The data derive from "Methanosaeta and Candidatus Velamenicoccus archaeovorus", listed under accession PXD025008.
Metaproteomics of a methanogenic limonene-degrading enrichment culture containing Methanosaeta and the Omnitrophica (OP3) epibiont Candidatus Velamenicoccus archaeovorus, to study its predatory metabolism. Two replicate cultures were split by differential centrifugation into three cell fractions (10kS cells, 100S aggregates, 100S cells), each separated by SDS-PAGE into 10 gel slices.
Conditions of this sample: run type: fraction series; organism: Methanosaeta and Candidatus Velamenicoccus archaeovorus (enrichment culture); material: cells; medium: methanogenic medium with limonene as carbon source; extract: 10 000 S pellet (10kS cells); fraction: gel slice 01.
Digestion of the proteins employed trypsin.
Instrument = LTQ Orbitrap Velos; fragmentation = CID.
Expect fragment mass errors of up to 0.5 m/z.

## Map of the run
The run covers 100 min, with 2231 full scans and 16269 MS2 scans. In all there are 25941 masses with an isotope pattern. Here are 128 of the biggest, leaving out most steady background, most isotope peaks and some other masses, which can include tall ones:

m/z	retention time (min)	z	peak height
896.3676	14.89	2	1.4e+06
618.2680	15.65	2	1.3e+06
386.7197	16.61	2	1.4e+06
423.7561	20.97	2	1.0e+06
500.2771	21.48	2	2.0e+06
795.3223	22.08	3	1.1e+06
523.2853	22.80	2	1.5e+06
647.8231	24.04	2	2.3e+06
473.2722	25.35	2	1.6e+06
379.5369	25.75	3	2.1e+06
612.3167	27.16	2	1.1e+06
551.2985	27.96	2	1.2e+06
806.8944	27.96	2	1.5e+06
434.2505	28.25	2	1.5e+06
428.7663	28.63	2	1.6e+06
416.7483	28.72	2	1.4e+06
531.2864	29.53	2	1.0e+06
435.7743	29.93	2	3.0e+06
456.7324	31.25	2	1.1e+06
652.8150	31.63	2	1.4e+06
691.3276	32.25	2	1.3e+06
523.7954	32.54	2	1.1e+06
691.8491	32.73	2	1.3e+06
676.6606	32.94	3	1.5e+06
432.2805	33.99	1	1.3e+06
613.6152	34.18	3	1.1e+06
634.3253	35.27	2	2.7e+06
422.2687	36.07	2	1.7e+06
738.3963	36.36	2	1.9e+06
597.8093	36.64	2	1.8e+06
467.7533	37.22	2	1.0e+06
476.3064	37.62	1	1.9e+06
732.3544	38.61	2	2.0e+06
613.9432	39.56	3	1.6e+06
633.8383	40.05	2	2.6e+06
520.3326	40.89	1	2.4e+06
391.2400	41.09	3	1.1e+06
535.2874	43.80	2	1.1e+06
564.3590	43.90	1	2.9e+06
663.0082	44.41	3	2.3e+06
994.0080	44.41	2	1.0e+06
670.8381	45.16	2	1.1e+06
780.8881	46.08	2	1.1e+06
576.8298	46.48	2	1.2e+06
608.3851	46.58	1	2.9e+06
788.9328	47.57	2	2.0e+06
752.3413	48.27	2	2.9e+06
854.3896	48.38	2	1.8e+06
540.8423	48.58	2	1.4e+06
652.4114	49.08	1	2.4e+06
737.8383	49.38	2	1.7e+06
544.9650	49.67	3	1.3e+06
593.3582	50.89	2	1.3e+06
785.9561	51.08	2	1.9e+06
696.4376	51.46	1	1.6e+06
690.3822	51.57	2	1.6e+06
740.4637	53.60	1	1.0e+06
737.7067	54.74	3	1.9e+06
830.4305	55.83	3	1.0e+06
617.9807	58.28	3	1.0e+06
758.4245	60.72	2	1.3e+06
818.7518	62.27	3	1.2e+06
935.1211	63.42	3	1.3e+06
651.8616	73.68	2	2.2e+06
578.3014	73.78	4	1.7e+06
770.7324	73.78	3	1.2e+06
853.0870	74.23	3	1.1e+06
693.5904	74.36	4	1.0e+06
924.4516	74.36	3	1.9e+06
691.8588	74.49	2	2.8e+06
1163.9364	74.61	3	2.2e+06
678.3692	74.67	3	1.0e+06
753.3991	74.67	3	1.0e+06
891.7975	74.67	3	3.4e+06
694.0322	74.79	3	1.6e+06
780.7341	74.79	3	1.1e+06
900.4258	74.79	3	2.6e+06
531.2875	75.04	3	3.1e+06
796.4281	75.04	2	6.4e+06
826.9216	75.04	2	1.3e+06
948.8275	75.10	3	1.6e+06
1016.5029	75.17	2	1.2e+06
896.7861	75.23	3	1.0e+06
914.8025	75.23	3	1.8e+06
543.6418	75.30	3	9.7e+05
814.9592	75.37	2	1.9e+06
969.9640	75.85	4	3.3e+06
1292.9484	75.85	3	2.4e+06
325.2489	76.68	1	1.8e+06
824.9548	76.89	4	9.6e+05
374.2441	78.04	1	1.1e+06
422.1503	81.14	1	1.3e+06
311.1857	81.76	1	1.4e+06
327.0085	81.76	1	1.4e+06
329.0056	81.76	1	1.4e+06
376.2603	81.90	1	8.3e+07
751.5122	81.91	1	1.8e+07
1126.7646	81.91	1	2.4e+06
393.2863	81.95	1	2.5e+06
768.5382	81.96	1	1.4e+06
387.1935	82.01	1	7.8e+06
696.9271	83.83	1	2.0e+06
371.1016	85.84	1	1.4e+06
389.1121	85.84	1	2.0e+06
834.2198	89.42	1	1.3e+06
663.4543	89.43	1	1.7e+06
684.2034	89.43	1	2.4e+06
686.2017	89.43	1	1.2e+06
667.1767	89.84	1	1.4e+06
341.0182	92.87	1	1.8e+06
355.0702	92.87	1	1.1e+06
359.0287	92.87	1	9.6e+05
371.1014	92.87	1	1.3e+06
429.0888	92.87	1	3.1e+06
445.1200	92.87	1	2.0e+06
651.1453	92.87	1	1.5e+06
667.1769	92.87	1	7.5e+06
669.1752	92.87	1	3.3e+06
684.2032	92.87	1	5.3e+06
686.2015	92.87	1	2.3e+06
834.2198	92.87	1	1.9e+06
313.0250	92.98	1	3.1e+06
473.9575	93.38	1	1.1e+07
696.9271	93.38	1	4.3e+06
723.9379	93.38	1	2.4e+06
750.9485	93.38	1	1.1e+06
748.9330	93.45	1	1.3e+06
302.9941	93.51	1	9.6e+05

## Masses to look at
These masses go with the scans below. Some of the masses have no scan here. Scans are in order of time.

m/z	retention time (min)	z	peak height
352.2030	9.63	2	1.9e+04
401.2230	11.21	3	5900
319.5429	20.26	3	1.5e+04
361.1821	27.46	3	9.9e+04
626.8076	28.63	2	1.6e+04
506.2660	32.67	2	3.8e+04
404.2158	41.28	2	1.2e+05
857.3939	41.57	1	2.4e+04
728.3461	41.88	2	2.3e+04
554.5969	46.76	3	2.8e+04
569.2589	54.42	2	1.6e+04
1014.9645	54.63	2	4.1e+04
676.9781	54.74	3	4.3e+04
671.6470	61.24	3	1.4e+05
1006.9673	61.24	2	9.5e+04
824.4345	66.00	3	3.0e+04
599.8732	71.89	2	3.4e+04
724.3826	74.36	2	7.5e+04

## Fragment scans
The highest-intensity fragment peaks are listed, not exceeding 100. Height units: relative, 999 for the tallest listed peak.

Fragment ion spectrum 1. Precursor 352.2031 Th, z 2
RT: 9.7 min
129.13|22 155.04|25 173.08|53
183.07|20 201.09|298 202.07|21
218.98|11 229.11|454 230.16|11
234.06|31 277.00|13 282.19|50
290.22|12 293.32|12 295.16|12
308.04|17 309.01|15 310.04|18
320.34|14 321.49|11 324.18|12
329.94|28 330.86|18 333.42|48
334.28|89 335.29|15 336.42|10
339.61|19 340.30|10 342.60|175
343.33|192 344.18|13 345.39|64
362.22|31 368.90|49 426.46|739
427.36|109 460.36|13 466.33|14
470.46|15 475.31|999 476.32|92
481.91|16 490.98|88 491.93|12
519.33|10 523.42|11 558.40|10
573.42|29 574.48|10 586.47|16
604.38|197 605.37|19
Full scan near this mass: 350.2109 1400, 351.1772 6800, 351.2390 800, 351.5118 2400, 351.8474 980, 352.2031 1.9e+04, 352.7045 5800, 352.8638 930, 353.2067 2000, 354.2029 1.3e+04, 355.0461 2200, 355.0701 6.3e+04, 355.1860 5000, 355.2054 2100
Peak labels: none made
Peptide: unknown

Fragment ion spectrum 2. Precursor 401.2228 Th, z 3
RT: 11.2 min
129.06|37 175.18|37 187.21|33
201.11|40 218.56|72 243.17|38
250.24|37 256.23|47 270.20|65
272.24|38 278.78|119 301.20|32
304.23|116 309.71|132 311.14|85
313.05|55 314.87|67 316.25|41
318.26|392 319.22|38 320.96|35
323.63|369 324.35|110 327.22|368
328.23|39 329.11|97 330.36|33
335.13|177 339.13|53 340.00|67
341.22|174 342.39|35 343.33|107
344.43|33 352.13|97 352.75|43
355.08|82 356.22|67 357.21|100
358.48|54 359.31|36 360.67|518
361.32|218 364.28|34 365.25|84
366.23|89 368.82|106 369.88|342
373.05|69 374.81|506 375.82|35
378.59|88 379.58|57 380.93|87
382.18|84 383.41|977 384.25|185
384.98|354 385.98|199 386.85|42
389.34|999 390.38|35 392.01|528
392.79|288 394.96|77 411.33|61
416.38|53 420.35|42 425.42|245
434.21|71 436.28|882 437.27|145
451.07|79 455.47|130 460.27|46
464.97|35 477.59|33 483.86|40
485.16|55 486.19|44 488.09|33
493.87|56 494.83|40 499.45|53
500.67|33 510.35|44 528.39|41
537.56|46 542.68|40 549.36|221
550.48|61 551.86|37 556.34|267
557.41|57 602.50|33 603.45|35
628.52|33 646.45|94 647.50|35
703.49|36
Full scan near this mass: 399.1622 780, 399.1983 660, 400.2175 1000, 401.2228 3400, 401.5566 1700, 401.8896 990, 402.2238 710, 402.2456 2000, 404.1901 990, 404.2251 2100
Peak labels: 335.13 -> y3, 436.28 -> y4, 549.36 -> y5, 646.45 -> y6, 323.63 -> y6++, 703.49 -> y7, 352.13 -> y7++, 256.23 -> b2, 556.34 -> b5, 278.78 -> b5++, 327.22 -> b6++, 366.23 -> b3-H2O, 374.81 -> b7-H2O++, 425.42 -> b8-H2O++, 318.26 -> b6-H2O++ or y3-NH3, 437.27 -> y4 isotope, 550.48 -> y5 isotope, 557.41 -> b5 isotope, 647.50 -> y6 isotope
Peptide: VRQDGPITSTK, 0.99

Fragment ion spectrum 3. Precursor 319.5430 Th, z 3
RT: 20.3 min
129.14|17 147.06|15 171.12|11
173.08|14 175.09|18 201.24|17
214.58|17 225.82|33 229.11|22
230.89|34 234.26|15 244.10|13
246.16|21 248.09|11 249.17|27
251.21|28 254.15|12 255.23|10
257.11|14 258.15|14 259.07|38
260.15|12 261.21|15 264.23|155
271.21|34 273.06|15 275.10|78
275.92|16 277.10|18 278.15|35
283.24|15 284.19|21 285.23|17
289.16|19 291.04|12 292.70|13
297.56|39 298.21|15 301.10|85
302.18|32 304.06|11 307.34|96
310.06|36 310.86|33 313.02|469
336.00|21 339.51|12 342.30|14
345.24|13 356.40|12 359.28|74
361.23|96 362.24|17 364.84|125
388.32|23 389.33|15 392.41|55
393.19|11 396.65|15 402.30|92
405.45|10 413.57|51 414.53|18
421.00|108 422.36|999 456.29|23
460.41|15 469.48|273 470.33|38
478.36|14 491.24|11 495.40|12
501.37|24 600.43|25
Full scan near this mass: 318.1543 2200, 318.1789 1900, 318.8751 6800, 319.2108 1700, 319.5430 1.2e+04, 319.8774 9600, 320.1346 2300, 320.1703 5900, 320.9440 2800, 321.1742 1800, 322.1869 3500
Peak labels: 275.10 -> y2, 388.32 -> y3, 501.37 -> y4, 251.21 -> y4++, 600.43 -> y5, 301.10 -> y5++, 364.84 -> y6++, 422.36 -> y7++, 229.11 -> b2, 456.29 -> b4
Peptide: IDKVLIQK, 0.50 / IDKVVGVVK, 0.40
Another sequence also explains some of the peaks.

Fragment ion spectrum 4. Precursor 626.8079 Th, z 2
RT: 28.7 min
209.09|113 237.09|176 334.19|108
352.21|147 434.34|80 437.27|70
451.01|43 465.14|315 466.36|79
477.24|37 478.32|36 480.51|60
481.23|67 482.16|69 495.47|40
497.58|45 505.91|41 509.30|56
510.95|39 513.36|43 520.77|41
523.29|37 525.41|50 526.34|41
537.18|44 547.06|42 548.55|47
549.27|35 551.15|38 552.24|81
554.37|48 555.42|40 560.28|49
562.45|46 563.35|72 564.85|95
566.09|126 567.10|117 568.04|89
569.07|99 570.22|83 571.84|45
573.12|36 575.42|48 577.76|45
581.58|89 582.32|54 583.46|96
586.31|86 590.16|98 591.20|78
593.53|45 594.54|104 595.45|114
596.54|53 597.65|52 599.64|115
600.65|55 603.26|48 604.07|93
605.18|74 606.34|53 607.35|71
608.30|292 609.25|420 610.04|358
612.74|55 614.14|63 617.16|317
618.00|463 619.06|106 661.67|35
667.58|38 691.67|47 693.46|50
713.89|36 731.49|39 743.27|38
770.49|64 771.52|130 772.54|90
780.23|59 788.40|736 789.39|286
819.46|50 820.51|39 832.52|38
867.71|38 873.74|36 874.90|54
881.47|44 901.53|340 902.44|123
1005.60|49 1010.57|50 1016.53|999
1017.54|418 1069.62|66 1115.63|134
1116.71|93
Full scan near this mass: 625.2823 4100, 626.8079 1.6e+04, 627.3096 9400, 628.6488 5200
Peak labels: 434.34 -> y3, 563.35 -> y4, 788.40 -> y6, 901.53 -> y7, 1016.53 -> y8, 1115.63 -> y9, 237.09 -> b2, 352.21 -> b3, 465.14 -> b4, 562.45 -> b5, 819.46 -> b7, 770.49 -> y6-H2O, 334.19 -> b3-H2O, 209.09 -> a2, 437.27 -> a4, 618.00 -> p-H2O++, 789.39 -> y6 isotope, 902.44 -> y7 isotope, 1017.54 -> y8 isotope, 1116.71 -> y9 isotope
Peptide: HVDLPQEMQR, 0.99

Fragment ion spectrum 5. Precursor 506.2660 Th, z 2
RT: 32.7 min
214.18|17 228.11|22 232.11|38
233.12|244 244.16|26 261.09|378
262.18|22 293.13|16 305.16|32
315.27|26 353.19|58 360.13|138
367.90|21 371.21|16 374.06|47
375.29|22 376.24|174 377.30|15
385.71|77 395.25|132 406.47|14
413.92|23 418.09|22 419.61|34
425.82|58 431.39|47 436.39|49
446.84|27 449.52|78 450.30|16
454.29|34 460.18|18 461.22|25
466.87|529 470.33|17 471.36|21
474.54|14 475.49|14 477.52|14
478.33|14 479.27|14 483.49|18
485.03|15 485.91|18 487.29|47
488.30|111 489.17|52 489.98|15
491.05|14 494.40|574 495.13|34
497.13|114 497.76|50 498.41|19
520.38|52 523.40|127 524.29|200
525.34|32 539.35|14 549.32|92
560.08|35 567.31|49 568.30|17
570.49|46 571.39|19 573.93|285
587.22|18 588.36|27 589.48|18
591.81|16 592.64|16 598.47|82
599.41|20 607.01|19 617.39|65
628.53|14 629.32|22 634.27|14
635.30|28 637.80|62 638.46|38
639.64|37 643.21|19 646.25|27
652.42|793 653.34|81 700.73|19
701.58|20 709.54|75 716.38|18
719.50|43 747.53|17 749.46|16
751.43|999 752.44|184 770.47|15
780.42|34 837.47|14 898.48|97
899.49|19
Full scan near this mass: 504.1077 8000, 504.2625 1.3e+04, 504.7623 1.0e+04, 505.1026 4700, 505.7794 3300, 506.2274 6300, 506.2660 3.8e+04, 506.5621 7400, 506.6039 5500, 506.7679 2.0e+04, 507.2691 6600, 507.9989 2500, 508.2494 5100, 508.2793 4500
Peak labels: 232.11 -> y2, 395.25 -> y3, 524.29 -> y4, 652.42 -> y5, 751.43 -> y6, 376.24 -> y6++, 898.48 -> y7, 261.09 -> b2, 360.13 -> b3, 488.30 -> b4, 617.39 -> b5, 780.42 -> b6, 635.30 -> y5-NH3, 471.36 -> b4-NH3, 233.12 -> a2, 497.13 -> p-H2O++, 525.34 -> y4 isotope, 653.34 -> y5 isotope, 752.44 -> y6 isotope, 899.49 -> y7 isotope
Peptide: IFVQEYGR, 0.99

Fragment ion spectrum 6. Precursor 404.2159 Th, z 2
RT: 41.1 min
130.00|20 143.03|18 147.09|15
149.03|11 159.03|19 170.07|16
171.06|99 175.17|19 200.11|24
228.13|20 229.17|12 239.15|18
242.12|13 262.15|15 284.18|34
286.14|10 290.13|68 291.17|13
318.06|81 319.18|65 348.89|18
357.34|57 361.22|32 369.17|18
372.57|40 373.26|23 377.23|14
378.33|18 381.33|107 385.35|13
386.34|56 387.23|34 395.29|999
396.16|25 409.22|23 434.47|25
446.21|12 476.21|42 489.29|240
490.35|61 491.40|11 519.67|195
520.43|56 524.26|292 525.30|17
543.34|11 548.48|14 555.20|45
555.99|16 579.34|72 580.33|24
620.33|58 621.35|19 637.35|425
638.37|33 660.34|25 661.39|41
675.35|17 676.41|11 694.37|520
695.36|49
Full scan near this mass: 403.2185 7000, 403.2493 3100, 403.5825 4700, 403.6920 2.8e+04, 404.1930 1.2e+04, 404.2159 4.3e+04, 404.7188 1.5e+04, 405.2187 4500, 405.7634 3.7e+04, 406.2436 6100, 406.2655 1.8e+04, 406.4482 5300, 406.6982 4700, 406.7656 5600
Peak labels: 409.22 -> y3, 524.26 -> y4, 637.35 -> y5, 694.37 -> y6, 171.06 -> b2, 284.18 -> b3, 661.39 -> b6, 620.33 -> y5-NH3, 381.33 -> b4-H2O, 395.29 -> p-H2O++, 525.30 -> y4 isotope, 621.35 -> y5-NH3 isotope, 638.37 -> y5 isotope, 695.36 -> y6 isotope
Peptide: LGIDFDK, 0.99

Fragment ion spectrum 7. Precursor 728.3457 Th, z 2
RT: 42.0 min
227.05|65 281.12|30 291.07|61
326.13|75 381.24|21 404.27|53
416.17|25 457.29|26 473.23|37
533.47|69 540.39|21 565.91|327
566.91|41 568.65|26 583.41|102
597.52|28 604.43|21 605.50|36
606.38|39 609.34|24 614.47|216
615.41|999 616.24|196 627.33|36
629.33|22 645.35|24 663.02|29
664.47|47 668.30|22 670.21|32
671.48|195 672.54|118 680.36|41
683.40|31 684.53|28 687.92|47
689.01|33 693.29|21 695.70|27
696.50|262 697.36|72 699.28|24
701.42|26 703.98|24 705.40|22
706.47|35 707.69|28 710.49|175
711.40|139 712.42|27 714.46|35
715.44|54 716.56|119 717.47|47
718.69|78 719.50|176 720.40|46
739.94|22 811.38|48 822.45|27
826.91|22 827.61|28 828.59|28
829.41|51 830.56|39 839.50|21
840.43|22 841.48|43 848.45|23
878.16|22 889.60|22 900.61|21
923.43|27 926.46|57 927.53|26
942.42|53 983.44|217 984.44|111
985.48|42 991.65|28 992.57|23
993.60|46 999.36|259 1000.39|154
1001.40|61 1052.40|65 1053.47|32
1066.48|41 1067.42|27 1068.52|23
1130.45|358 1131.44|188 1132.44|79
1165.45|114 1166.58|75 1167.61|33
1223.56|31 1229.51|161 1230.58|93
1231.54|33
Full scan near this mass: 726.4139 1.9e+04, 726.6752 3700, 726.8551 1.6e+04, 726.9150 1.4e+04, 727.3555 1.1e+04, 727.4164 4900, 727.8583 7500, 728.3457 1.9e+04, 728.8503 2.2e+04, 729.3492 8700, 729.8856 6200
Peak labels: 291.07 -> y3, 404.27 -> y4, 680.36 -> y6, 811.38 -> y7, 926.46 -> y8, 983.44 -> y9, 1130.45 -> y10, 565.91 -> y10++, 1229.51 -> y11, 615.41 -> y11++, 473.23 -> b4, 645.35 -> b6, 923.43 -> b8, 1052.40 -> b9, 1165.45 -> b10, 627.33 -> b6-H2O, 719.50 -> p-H2O++, 927.53 -> y8 isotope, 984.44 -> y9 isotope, 1053.47 -> b9 isotope, 1131.44 -> y10 isotope, 1166.58 -> b10 isotope, 1230.58 -> y11 isotope
Peptide: ILVM[Oxidation]GDMM[Oxidation]ELGSK, 0.60 / ILVM[Oxidation]GDM[Oxidation]MELGSK, 0.35
Too few site-determining ions to place the modification firmly.

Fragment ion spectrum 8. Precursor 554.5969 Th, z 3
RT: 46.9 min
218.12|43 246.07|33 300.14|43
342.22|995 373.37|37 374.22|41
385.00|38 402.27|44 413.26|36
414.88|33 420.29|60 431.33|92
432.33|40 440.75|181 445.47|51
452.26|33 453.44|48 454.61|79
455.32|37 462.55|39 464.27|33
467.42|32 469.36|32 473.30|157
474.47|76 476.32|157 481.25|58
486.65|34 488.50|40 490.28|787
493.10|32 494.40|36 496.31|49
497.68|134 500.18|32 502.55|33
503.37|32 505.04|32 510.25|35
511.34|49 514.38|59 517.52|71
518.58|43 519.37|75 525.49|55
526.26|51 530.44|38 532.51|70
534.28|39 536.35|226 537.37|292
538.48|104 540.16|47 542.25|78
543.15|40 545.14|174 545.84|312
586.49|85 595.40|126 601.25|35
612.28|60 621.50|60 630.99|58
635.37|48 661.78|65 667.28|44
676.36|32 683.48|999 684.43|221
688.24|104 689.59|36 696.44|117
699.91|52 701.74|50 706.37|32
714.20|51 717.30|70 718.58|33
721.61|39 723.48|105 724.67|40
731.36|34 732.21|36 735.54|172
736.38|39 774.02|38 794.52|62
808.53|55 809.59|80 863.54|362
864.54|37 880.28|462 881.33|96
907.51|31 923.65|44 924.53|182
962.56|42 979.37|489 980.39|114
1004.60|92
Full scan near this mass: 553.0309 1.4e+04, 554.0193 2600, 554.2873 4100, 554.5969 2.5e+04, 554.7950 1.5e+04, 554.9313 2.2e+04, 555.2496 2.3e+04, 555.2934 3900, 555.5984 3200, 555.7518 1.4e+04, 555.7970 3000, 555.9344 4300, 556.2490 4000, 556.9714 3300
Peak labels: 402.27 -> y3, 473.30 -> y4, 683.48 -> y6, 342.22 -> y6++, 676.36 -> b5, 880.28 -> b7, 440.75 -> b7++, 979.37 -> b8, 490.28 -> b8++, 595.40 -> b10++, 688.24 -> b12++, 735.54 -> b13-H2O++, 586.49 -> y5 or b10-H2O++, 684.43 -> y6 isotope, 881.33 -> b7 isotope, 980.39 -> b8 isotope
Peptide: HM[Oxidation]M[Oxidation]EDFGVPLANIR, 0.95

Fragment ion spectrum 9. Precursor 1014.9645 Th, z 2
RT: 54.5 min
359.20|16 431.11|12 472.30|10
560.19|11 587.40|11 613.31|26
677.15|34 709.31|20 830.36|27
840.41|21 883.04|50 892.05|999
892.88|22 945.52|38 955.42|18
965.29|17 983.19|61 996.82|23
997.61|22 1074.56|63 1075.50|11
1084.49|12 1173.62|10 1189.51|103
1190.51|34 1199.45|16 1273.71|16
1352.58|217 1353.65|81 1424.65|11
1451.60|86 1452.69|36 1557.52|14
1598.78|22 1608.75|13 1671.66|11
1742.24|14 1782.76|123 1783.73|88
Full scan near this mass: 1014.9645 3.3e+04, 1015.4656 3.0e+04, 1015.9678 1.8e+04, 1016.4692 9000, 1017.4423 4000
Peak labels: 359.20 -> y3, 472.30 -> y4, 587.40 -> y5, 830.36 -> y7, 945.52 -> y8, 1074.56 -> y9, 1189.51 -> y10, 1352.58 -> y11, 1451.60 -> y12, 1598.78 -> y13, 1782.76 -> y15, 892.05 -> y15++, 840.41 -> b7, 955.42 -> b8, 1084.49 -> b9, 1199.45 -> b10, 883.04 -> y15-H2O++, 560.19 -> b5-H2O, 1075.50 -> y9 isotope, 1190.51 -> y10 isotope, 1353.65 -> y11 isotope, 1452.69 -> y12 isotope, 1783.73 -> y15 isotope
Peptide: VM[Oxidation]PSFVYDEDNEDLAIR, 0.99

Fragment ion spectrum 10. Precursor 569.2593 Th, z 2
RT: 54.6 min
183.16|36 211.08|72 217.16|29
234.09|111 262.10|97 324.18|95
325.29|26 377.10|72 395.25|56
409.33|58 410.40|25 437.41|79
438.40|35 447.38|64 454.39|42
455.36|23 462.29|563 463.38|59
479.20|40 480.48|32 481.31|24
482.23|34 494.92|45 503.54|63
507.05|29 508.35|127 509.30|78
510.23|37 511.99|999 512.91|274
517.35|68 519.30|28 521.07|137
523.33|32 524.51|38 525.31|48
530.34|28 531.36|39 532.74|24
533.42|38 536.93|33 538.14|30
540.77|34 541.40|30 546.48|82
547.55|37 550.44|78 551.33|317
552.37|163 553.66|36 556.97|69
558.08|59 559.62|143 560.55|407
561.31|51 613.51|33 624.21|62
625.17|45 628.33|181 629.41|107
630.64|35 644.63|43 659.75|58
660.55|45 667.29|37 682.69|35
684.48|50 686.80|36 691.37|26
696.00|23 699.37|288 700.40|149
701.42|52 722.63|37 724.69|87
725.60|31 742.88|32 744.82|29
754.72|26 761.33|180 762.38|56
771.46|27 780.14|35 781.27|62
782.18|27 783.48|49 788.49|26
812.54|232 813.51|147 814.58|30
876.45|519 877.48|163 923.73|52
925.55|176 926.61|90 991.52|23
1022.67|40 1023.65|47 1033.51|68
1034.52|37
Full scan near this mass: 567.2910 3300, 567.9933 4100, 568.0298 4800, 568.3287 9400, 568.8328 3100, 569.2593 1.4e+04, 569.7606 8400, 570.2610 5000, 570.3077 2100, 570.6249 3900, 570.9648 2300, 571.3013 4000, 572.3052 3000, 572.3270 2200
Peak labels: 761.33 -> y5, 876.45 -> y6, 511.99 -> y7++, 262.10 -> b2, 377.10 -> b3, 691.37 -> b5, 991.52 -> b7, 234.09 -> a2, 560.55 -> p-H2O++, 762.38 -> y5 isotope, 877.48 -> y6 isotope
Peptide: NFDWQNWK, 0.85

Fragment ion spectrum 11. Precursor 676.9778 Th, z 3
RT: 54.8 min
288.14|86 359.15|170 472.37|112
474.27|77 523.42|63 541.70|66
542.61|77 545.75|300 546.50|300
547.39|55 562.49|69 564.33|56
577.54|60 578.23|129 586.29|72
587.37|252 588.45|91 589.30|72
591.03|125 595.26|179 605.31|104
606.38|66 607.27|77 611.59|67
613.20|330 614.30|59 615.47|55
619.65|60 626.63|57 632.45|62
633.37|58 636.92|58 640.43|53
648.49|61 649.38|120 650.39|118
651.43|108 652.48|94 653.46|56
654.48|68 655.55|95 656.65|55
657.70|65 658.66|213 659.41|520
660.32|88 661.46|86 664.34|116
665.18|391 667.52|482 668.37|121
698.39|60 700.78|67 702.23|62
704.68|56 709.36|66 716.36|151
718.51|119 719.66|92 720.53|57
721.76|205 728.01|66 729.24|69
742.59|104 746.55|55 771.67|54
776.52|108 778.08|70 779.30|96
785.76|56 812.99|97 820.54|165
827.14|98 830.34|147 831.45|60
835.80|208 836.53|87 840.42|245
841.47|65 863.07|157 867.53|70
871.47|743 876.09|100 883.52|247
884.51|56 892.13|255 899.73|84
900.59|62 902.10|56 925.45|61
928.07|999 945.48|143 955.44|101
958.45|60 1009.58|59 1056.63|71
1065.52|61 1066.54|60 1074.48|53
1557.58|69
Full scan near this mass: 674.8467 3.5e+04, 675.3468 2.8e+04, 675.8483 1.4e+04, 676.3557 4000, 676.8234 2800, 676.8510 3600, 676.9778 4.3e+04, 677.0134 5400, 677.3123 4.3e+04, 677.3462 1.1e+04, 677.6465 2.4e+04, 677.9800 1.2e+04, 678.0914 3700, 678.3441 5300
Same neutral mass as scan 9, at another charge and at about the same time. The peaks in common include scan 9's b8, y3, y4, y5, y7, y8, y9 and y15++.
Peak labels: 288.14 -> y2, 359.15 -> y3, 472.37 -> y4, 587.37 -> y5, 716.36 -> y6, 830.34 -> y7, 945.48 -> y8, 1074.48 -> y9, 595.26 -> y10++, 892.13 -> y15++, 578.23 -> b5, 840.42 -> b7, 955.44 -> b8, 721.76 -> b12++, 1557.58 -> b13, 779.30 -> b13++, 835.80 -> b14++, 871.47 -> b15++, 928.07 -> b16++, 698.39 -> y6-H2O, 586.29 -> y10-H2O++, 588.45 -> y5 isotope, 831.45 -> y7 isotope, 841.47 -> b7 isotope
Peptide: VM[Oxidation]PSFVYDEDNEDLAIR, 0.99

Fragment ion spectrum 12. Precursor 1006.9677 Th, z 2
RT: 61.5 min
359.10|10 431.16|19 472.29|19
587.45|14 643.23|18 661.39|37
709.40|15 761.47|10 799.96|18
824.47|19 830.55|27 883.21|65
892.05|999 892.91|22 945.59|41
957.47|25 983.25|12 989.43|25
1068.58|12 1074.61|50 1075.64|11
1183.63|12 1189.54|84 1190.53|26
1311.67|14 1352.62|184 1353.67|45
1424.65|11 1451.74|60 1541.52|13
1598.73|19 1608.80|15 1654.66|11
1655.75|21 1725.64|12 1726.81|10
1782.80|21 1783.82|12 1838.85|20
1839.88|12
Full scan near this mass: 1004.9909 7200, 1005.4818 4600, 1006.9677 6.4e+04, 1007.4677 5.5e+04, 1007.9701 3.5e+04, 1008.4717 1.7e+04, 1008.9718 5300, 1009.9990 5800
Relative to scan 11, this peptide measures about 15.99 Da lighter. Recurring here: that scan's y5, y7, y8, y9 and y15++. Moved by the same mass: that scan's b7 to 824.47.
Peak labels: 587.45 -> y5, 830.55 -> y7, 945.59 -> y8, 1074.61 -> y9, 1189.54 -> y10, 1352.62 -> y11, 1451.74 -> y12, 1782.80 -> y15, 892.05 -> y15++, 957.47 -> y16++, 661.39 -> b6, 824.47 -> b7, 1068.58 -> b9, 1183.63 -> b10, 1838.85 -> b16, 883.21 -> y15-H2O++, 1075.64 -> y9 isotope, 1190.53 -> y10 isotope, 1353.67 -> y11 isotope, 1783.82 -> y15 isotope, 1839.88 -> b16 isotope
Peptide: VMPSFVYDEDNEDLAIR, 0.99

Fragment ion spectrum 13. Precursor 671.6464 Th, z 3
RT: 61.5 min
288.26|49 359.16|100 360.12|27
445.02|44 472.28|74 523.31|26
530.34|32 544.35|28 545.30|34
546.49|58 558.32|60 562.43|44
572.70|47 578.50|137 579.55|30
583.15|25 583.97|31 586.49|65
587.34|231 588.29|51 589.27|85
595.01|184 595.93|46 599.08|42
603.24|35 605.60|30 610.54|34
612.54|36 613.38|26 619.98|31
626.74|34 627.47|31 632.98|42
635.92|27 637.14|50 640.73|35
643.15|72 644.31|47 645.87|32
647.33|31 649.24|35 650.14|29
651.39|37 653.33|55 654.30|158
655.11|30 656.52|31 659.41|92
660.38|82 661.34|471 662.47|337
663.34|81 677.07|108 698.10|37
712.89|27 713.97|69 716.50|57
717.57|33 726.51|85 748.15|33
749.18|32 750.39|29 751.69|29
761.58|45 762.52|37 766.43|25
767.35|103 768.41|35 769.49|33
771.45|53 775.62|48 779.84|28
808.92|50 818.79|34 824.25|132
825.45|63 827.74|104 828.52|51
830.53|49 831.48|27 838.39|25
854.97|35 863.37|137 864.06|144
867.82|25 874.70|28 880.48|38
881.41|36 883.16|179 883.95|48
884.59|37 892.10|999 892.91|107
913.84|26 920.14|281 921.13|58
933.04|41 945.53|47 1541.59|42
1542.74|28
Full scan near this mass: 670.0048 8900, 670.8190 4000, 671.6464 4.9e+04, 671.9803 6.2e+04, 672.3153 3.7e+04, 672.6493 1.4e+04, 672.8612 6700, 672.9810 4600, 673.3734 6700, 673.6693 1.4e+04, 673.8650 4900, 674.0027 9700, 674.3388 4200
Same neutral mass as scan 12, at another charge and at about the same time. Recurring here: that scan's b6, b7, y5, y7, y8 and y15++.
Peak labels: 288.26 -> y2, 359.16 -> y3, 472.28 -> y4, 587.34 -> y5, 716.50 -> y6, 830.53 -> y7, 945.53 -> y8, 595.01 -> y10++, 677.07 -> y11++, 726.51 -> y12++, 892.10 -> y15++, 661.34 -> b6, 824.25 -> b7, 649.24 -> b11++, 1541.59 -> b13, 827.74 -> b14++, 863.37 -> b15++, 920.14 -> b16++, 883.16 -> y15-H2O++, 360.12 -> y3 isotope, 588.29 -> y5 isotope, 717.57 -> y6 isotope, 825.45 -> b7 isotope, 831.48 -> y7 isotope, 1542.74 -> b13 isotope
Peptide: VMPSFVYDEDNEDLAIR, 0.99

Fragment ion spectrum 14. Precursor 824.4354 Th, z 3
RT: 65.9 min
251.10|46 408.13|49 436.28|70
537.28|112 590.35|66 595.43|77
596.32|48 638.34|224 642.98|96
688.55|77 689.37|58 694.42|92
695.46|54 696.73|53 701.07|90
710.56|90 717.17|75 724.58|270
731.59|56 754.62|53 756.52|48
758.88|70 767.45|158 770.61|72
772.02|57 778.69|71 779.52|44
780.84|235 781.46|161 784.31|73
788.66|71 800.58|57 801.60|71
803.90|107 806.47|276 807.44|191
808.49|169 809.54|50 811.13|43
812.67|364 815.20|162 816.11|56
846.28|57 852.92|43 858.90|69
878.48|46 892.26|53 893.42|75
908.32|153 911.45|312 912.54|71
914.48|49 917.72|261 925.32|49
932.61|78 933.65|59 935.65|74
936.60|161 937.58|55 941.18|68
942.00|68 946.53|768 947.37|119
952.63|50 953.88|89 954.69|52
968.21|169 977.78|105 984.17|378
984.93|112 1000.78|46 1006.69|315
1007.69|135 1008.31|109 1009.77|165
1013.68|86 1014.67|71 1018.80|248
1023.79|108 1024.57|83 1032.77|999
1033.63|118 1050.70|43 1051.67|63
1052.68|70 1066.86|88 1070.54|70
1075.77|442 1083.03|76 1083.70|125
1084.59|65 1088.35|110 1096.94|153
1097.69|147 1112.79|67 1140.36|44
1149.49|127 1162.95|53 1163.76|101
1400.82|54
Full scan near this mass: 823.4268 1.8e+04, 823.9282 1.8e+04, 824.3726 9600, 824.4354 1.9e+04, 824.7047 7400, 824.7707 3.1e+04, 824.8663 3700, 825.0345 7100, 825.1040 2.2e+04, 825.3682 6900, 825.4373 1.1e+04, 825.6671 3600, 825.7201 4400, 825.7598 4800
Peak labels: 436.28 -> y3, 537.28 -> y4, 638.34 -> y5, 767.45 -> y6, 911.45 -> y8, 801.60 -> b7, 914.48 -> b8, 1013.68 -> b9, 1112.79 -> b10, 724.58 -> b13++, 917.72 -> b17++, 968.21 -> b18++, 1018.80 -> b19++, 1075.77 -> b20++, 1149.49 -> b21++, 806.47 -> y7-H2O, 893.42 -> y8-H2O, 1009.77 -> b19-H2O++, 1066.86 -> b20-H2O++, 642.98 -> b12++ or y11-H2O++, 780.84 -> b14++ or y21-H2O+++, 912.54 -> y8 isotope, 1014.67 -> b9 isotope
Peptide: IAIYRPSIVVGDYLSGETTNFR, 0.99

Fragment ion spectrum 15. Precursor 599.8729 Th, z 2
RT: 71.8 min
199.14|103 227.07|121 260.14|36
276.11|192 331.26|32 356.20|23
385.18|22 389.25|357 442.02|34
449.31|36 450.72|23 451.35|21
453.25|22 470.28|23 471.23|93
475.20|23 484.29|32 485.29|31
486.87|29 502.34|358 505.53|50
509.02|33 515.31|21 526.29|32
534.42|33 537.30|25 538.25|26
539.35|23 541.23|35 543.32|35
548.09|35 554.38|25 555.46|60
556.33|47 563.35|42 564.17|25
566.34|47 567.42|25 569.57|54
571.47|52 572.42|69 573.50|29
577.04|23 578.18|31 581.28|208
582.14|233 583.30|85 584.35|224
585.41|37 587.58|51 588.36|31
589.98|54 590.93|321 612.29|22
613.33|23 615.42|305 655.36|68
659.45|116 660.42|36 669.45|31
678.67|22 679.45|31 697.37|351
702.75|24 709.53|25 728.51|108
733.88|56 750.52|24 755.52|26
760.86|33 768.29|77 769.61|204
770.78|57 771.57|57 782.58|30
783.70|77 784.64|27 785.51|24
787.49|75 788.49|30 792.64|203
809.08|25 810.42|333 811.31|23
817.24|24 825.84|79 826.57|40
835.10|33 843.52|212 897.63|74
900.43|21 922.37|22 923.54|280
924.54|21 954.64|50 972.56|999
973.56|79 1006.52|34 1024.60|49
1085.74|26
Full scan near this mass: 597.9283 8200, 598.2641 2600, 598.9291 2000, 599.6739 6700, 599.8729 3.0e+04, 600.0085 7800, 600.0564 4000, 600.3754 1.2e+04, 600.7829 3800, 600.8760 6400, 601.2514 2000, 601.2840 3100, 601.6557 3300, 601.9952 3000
Peak labels: 276.11 -> y2, 389.25 -> y3, 502.34 -> y4, 615.42 -> y5, 728.51 -> y6, 843.52 -> y7, 972.56 -> y8, 227.07 -> b2, 356.20 -> b3, 471.23 -> b4, 584.35 -> b5, 697.37 -> b6, 810.42 -> b7, 923.54 -> b8, 1024.60 -> b9, 484.29 -> y4-H2O, 954.64 -> y8-H2O, 453.25 -> b4-H2O, 566.34 -> b5-H2O, 679.45 -> b6-H2O, 199.14 -> a2, 590.93 -> p-H2O++, 585.41 -> b5 isotope, 811.31 -> b7 isotope, 924.54 -> b8 isotope, 973.56 -> y8 isotope
Peptide: IIEDLLLLTR, 0.99

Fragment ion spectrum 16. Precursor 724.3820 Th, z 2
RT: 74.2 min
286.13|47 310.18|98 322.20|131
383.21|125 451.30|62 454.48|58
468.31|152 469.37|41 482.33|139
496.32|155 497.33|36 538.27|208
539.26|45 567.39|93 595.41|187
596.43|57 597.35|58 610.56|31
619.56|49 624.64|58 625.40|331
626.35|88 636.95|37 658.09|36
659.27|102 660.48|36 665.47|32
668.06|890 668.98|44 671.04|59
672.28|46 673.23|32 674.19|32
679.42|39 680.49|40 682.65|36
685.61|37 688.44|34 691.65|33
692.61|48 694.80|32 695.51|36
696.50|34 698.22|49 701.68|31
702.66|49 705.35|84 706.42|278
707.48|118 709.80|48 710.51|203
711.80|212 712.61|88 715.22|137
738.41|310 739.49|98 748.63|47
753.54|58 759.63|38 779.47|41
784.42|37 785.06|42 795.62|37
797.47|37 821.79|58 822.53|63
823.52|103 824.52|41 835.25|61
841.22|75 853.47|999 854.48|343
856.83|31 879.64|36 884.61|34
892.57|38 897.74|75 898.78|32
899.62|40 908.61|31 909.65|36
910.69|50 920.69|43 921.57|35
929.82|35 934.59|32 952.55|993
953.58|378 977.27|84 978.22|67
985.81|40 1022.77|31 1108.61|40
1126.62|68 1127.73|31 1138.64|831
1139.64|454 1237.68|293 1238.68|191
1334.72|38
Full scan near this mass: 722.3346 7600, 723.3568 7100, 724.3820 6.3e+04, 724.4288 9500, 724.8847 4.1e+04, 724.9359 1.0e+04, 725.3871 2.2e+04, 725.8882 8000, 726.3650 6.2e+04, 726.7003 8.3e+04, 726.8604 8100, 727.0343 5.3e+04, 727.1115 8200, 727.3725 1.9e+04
Peak labels: 322.20 -> y2, 451.30 -> y3, 538.27 -> y4, 625.40 -> y5, 738.41 -> y6, 853.47 -> y7, 952.55 -> y8, 1138.64 -> y9, 1237.68 -> y10, 1334.72 -> y11, 668.06 -> y11++, 310.18 -> b3, 496.32 -> b4, 595.41 -> b5, 710.51 -> b6, 823.52 -> b7, 910.69 -> b8, 1126.62 -> b10, 934.59 -> y8-H2O, 892.57 -> b8-H2O, 1108.61 -> b10-H2O, 468.31 -> a4, 567.39 -> a5, 715.22 -> p-H2O++, 497.33 -> b4 isotope, 539.26 -> y4 isotope, 596.43 -> b5 isotope, 626.35 -> y5 isotope, 739.49 -> y6 isotope, 824.52 -> b7 isotope, 854.48 -> y7 isotope, 953.58 -> y8 isotope, 1127.73 -> b10 isotope, 1139.64 -> y9 isotope, 1238.68 -> y10 isotope
Peptide: LPVWVDLSSEFR, 0.99

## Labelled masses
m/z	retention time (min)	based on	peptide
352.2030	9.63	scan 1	unassigned
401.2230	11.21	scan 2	VRQDGPITSTK
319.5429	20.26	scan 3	IDKVLIQK (only a guess)
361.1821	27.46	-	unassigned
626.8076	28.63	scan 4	HVDLPQEMQR
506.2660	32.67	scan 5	IFVQEYGR
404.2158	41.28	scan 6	LGIDFDK
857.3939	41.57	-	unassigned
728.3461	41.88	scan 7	ILVM[Oxidation]GDMM[Oxidation]ELGSK (site uncertain)
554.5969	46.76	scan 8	HM[Oxidation]M[Oxidation]EDFGVPLANIR
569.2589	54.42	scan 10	NFDWQNWK
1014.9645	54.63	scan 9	VM[Oxidation]PSFVYDEDNEDLAIR
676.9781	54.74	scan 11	VM[Oxidation]PSFVYDEDNEDLAIR
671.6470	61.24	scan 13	VMPSFVYDEDNEDLAIR
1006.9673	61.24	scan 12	VMPSFVYDEDNEDLAIR
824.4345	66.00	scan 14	IAIYRPSIVVGDYLSGETTNFR
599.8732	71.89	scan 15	IIEDLLLLTR
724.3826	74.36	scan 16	LPVWVDLSSEFR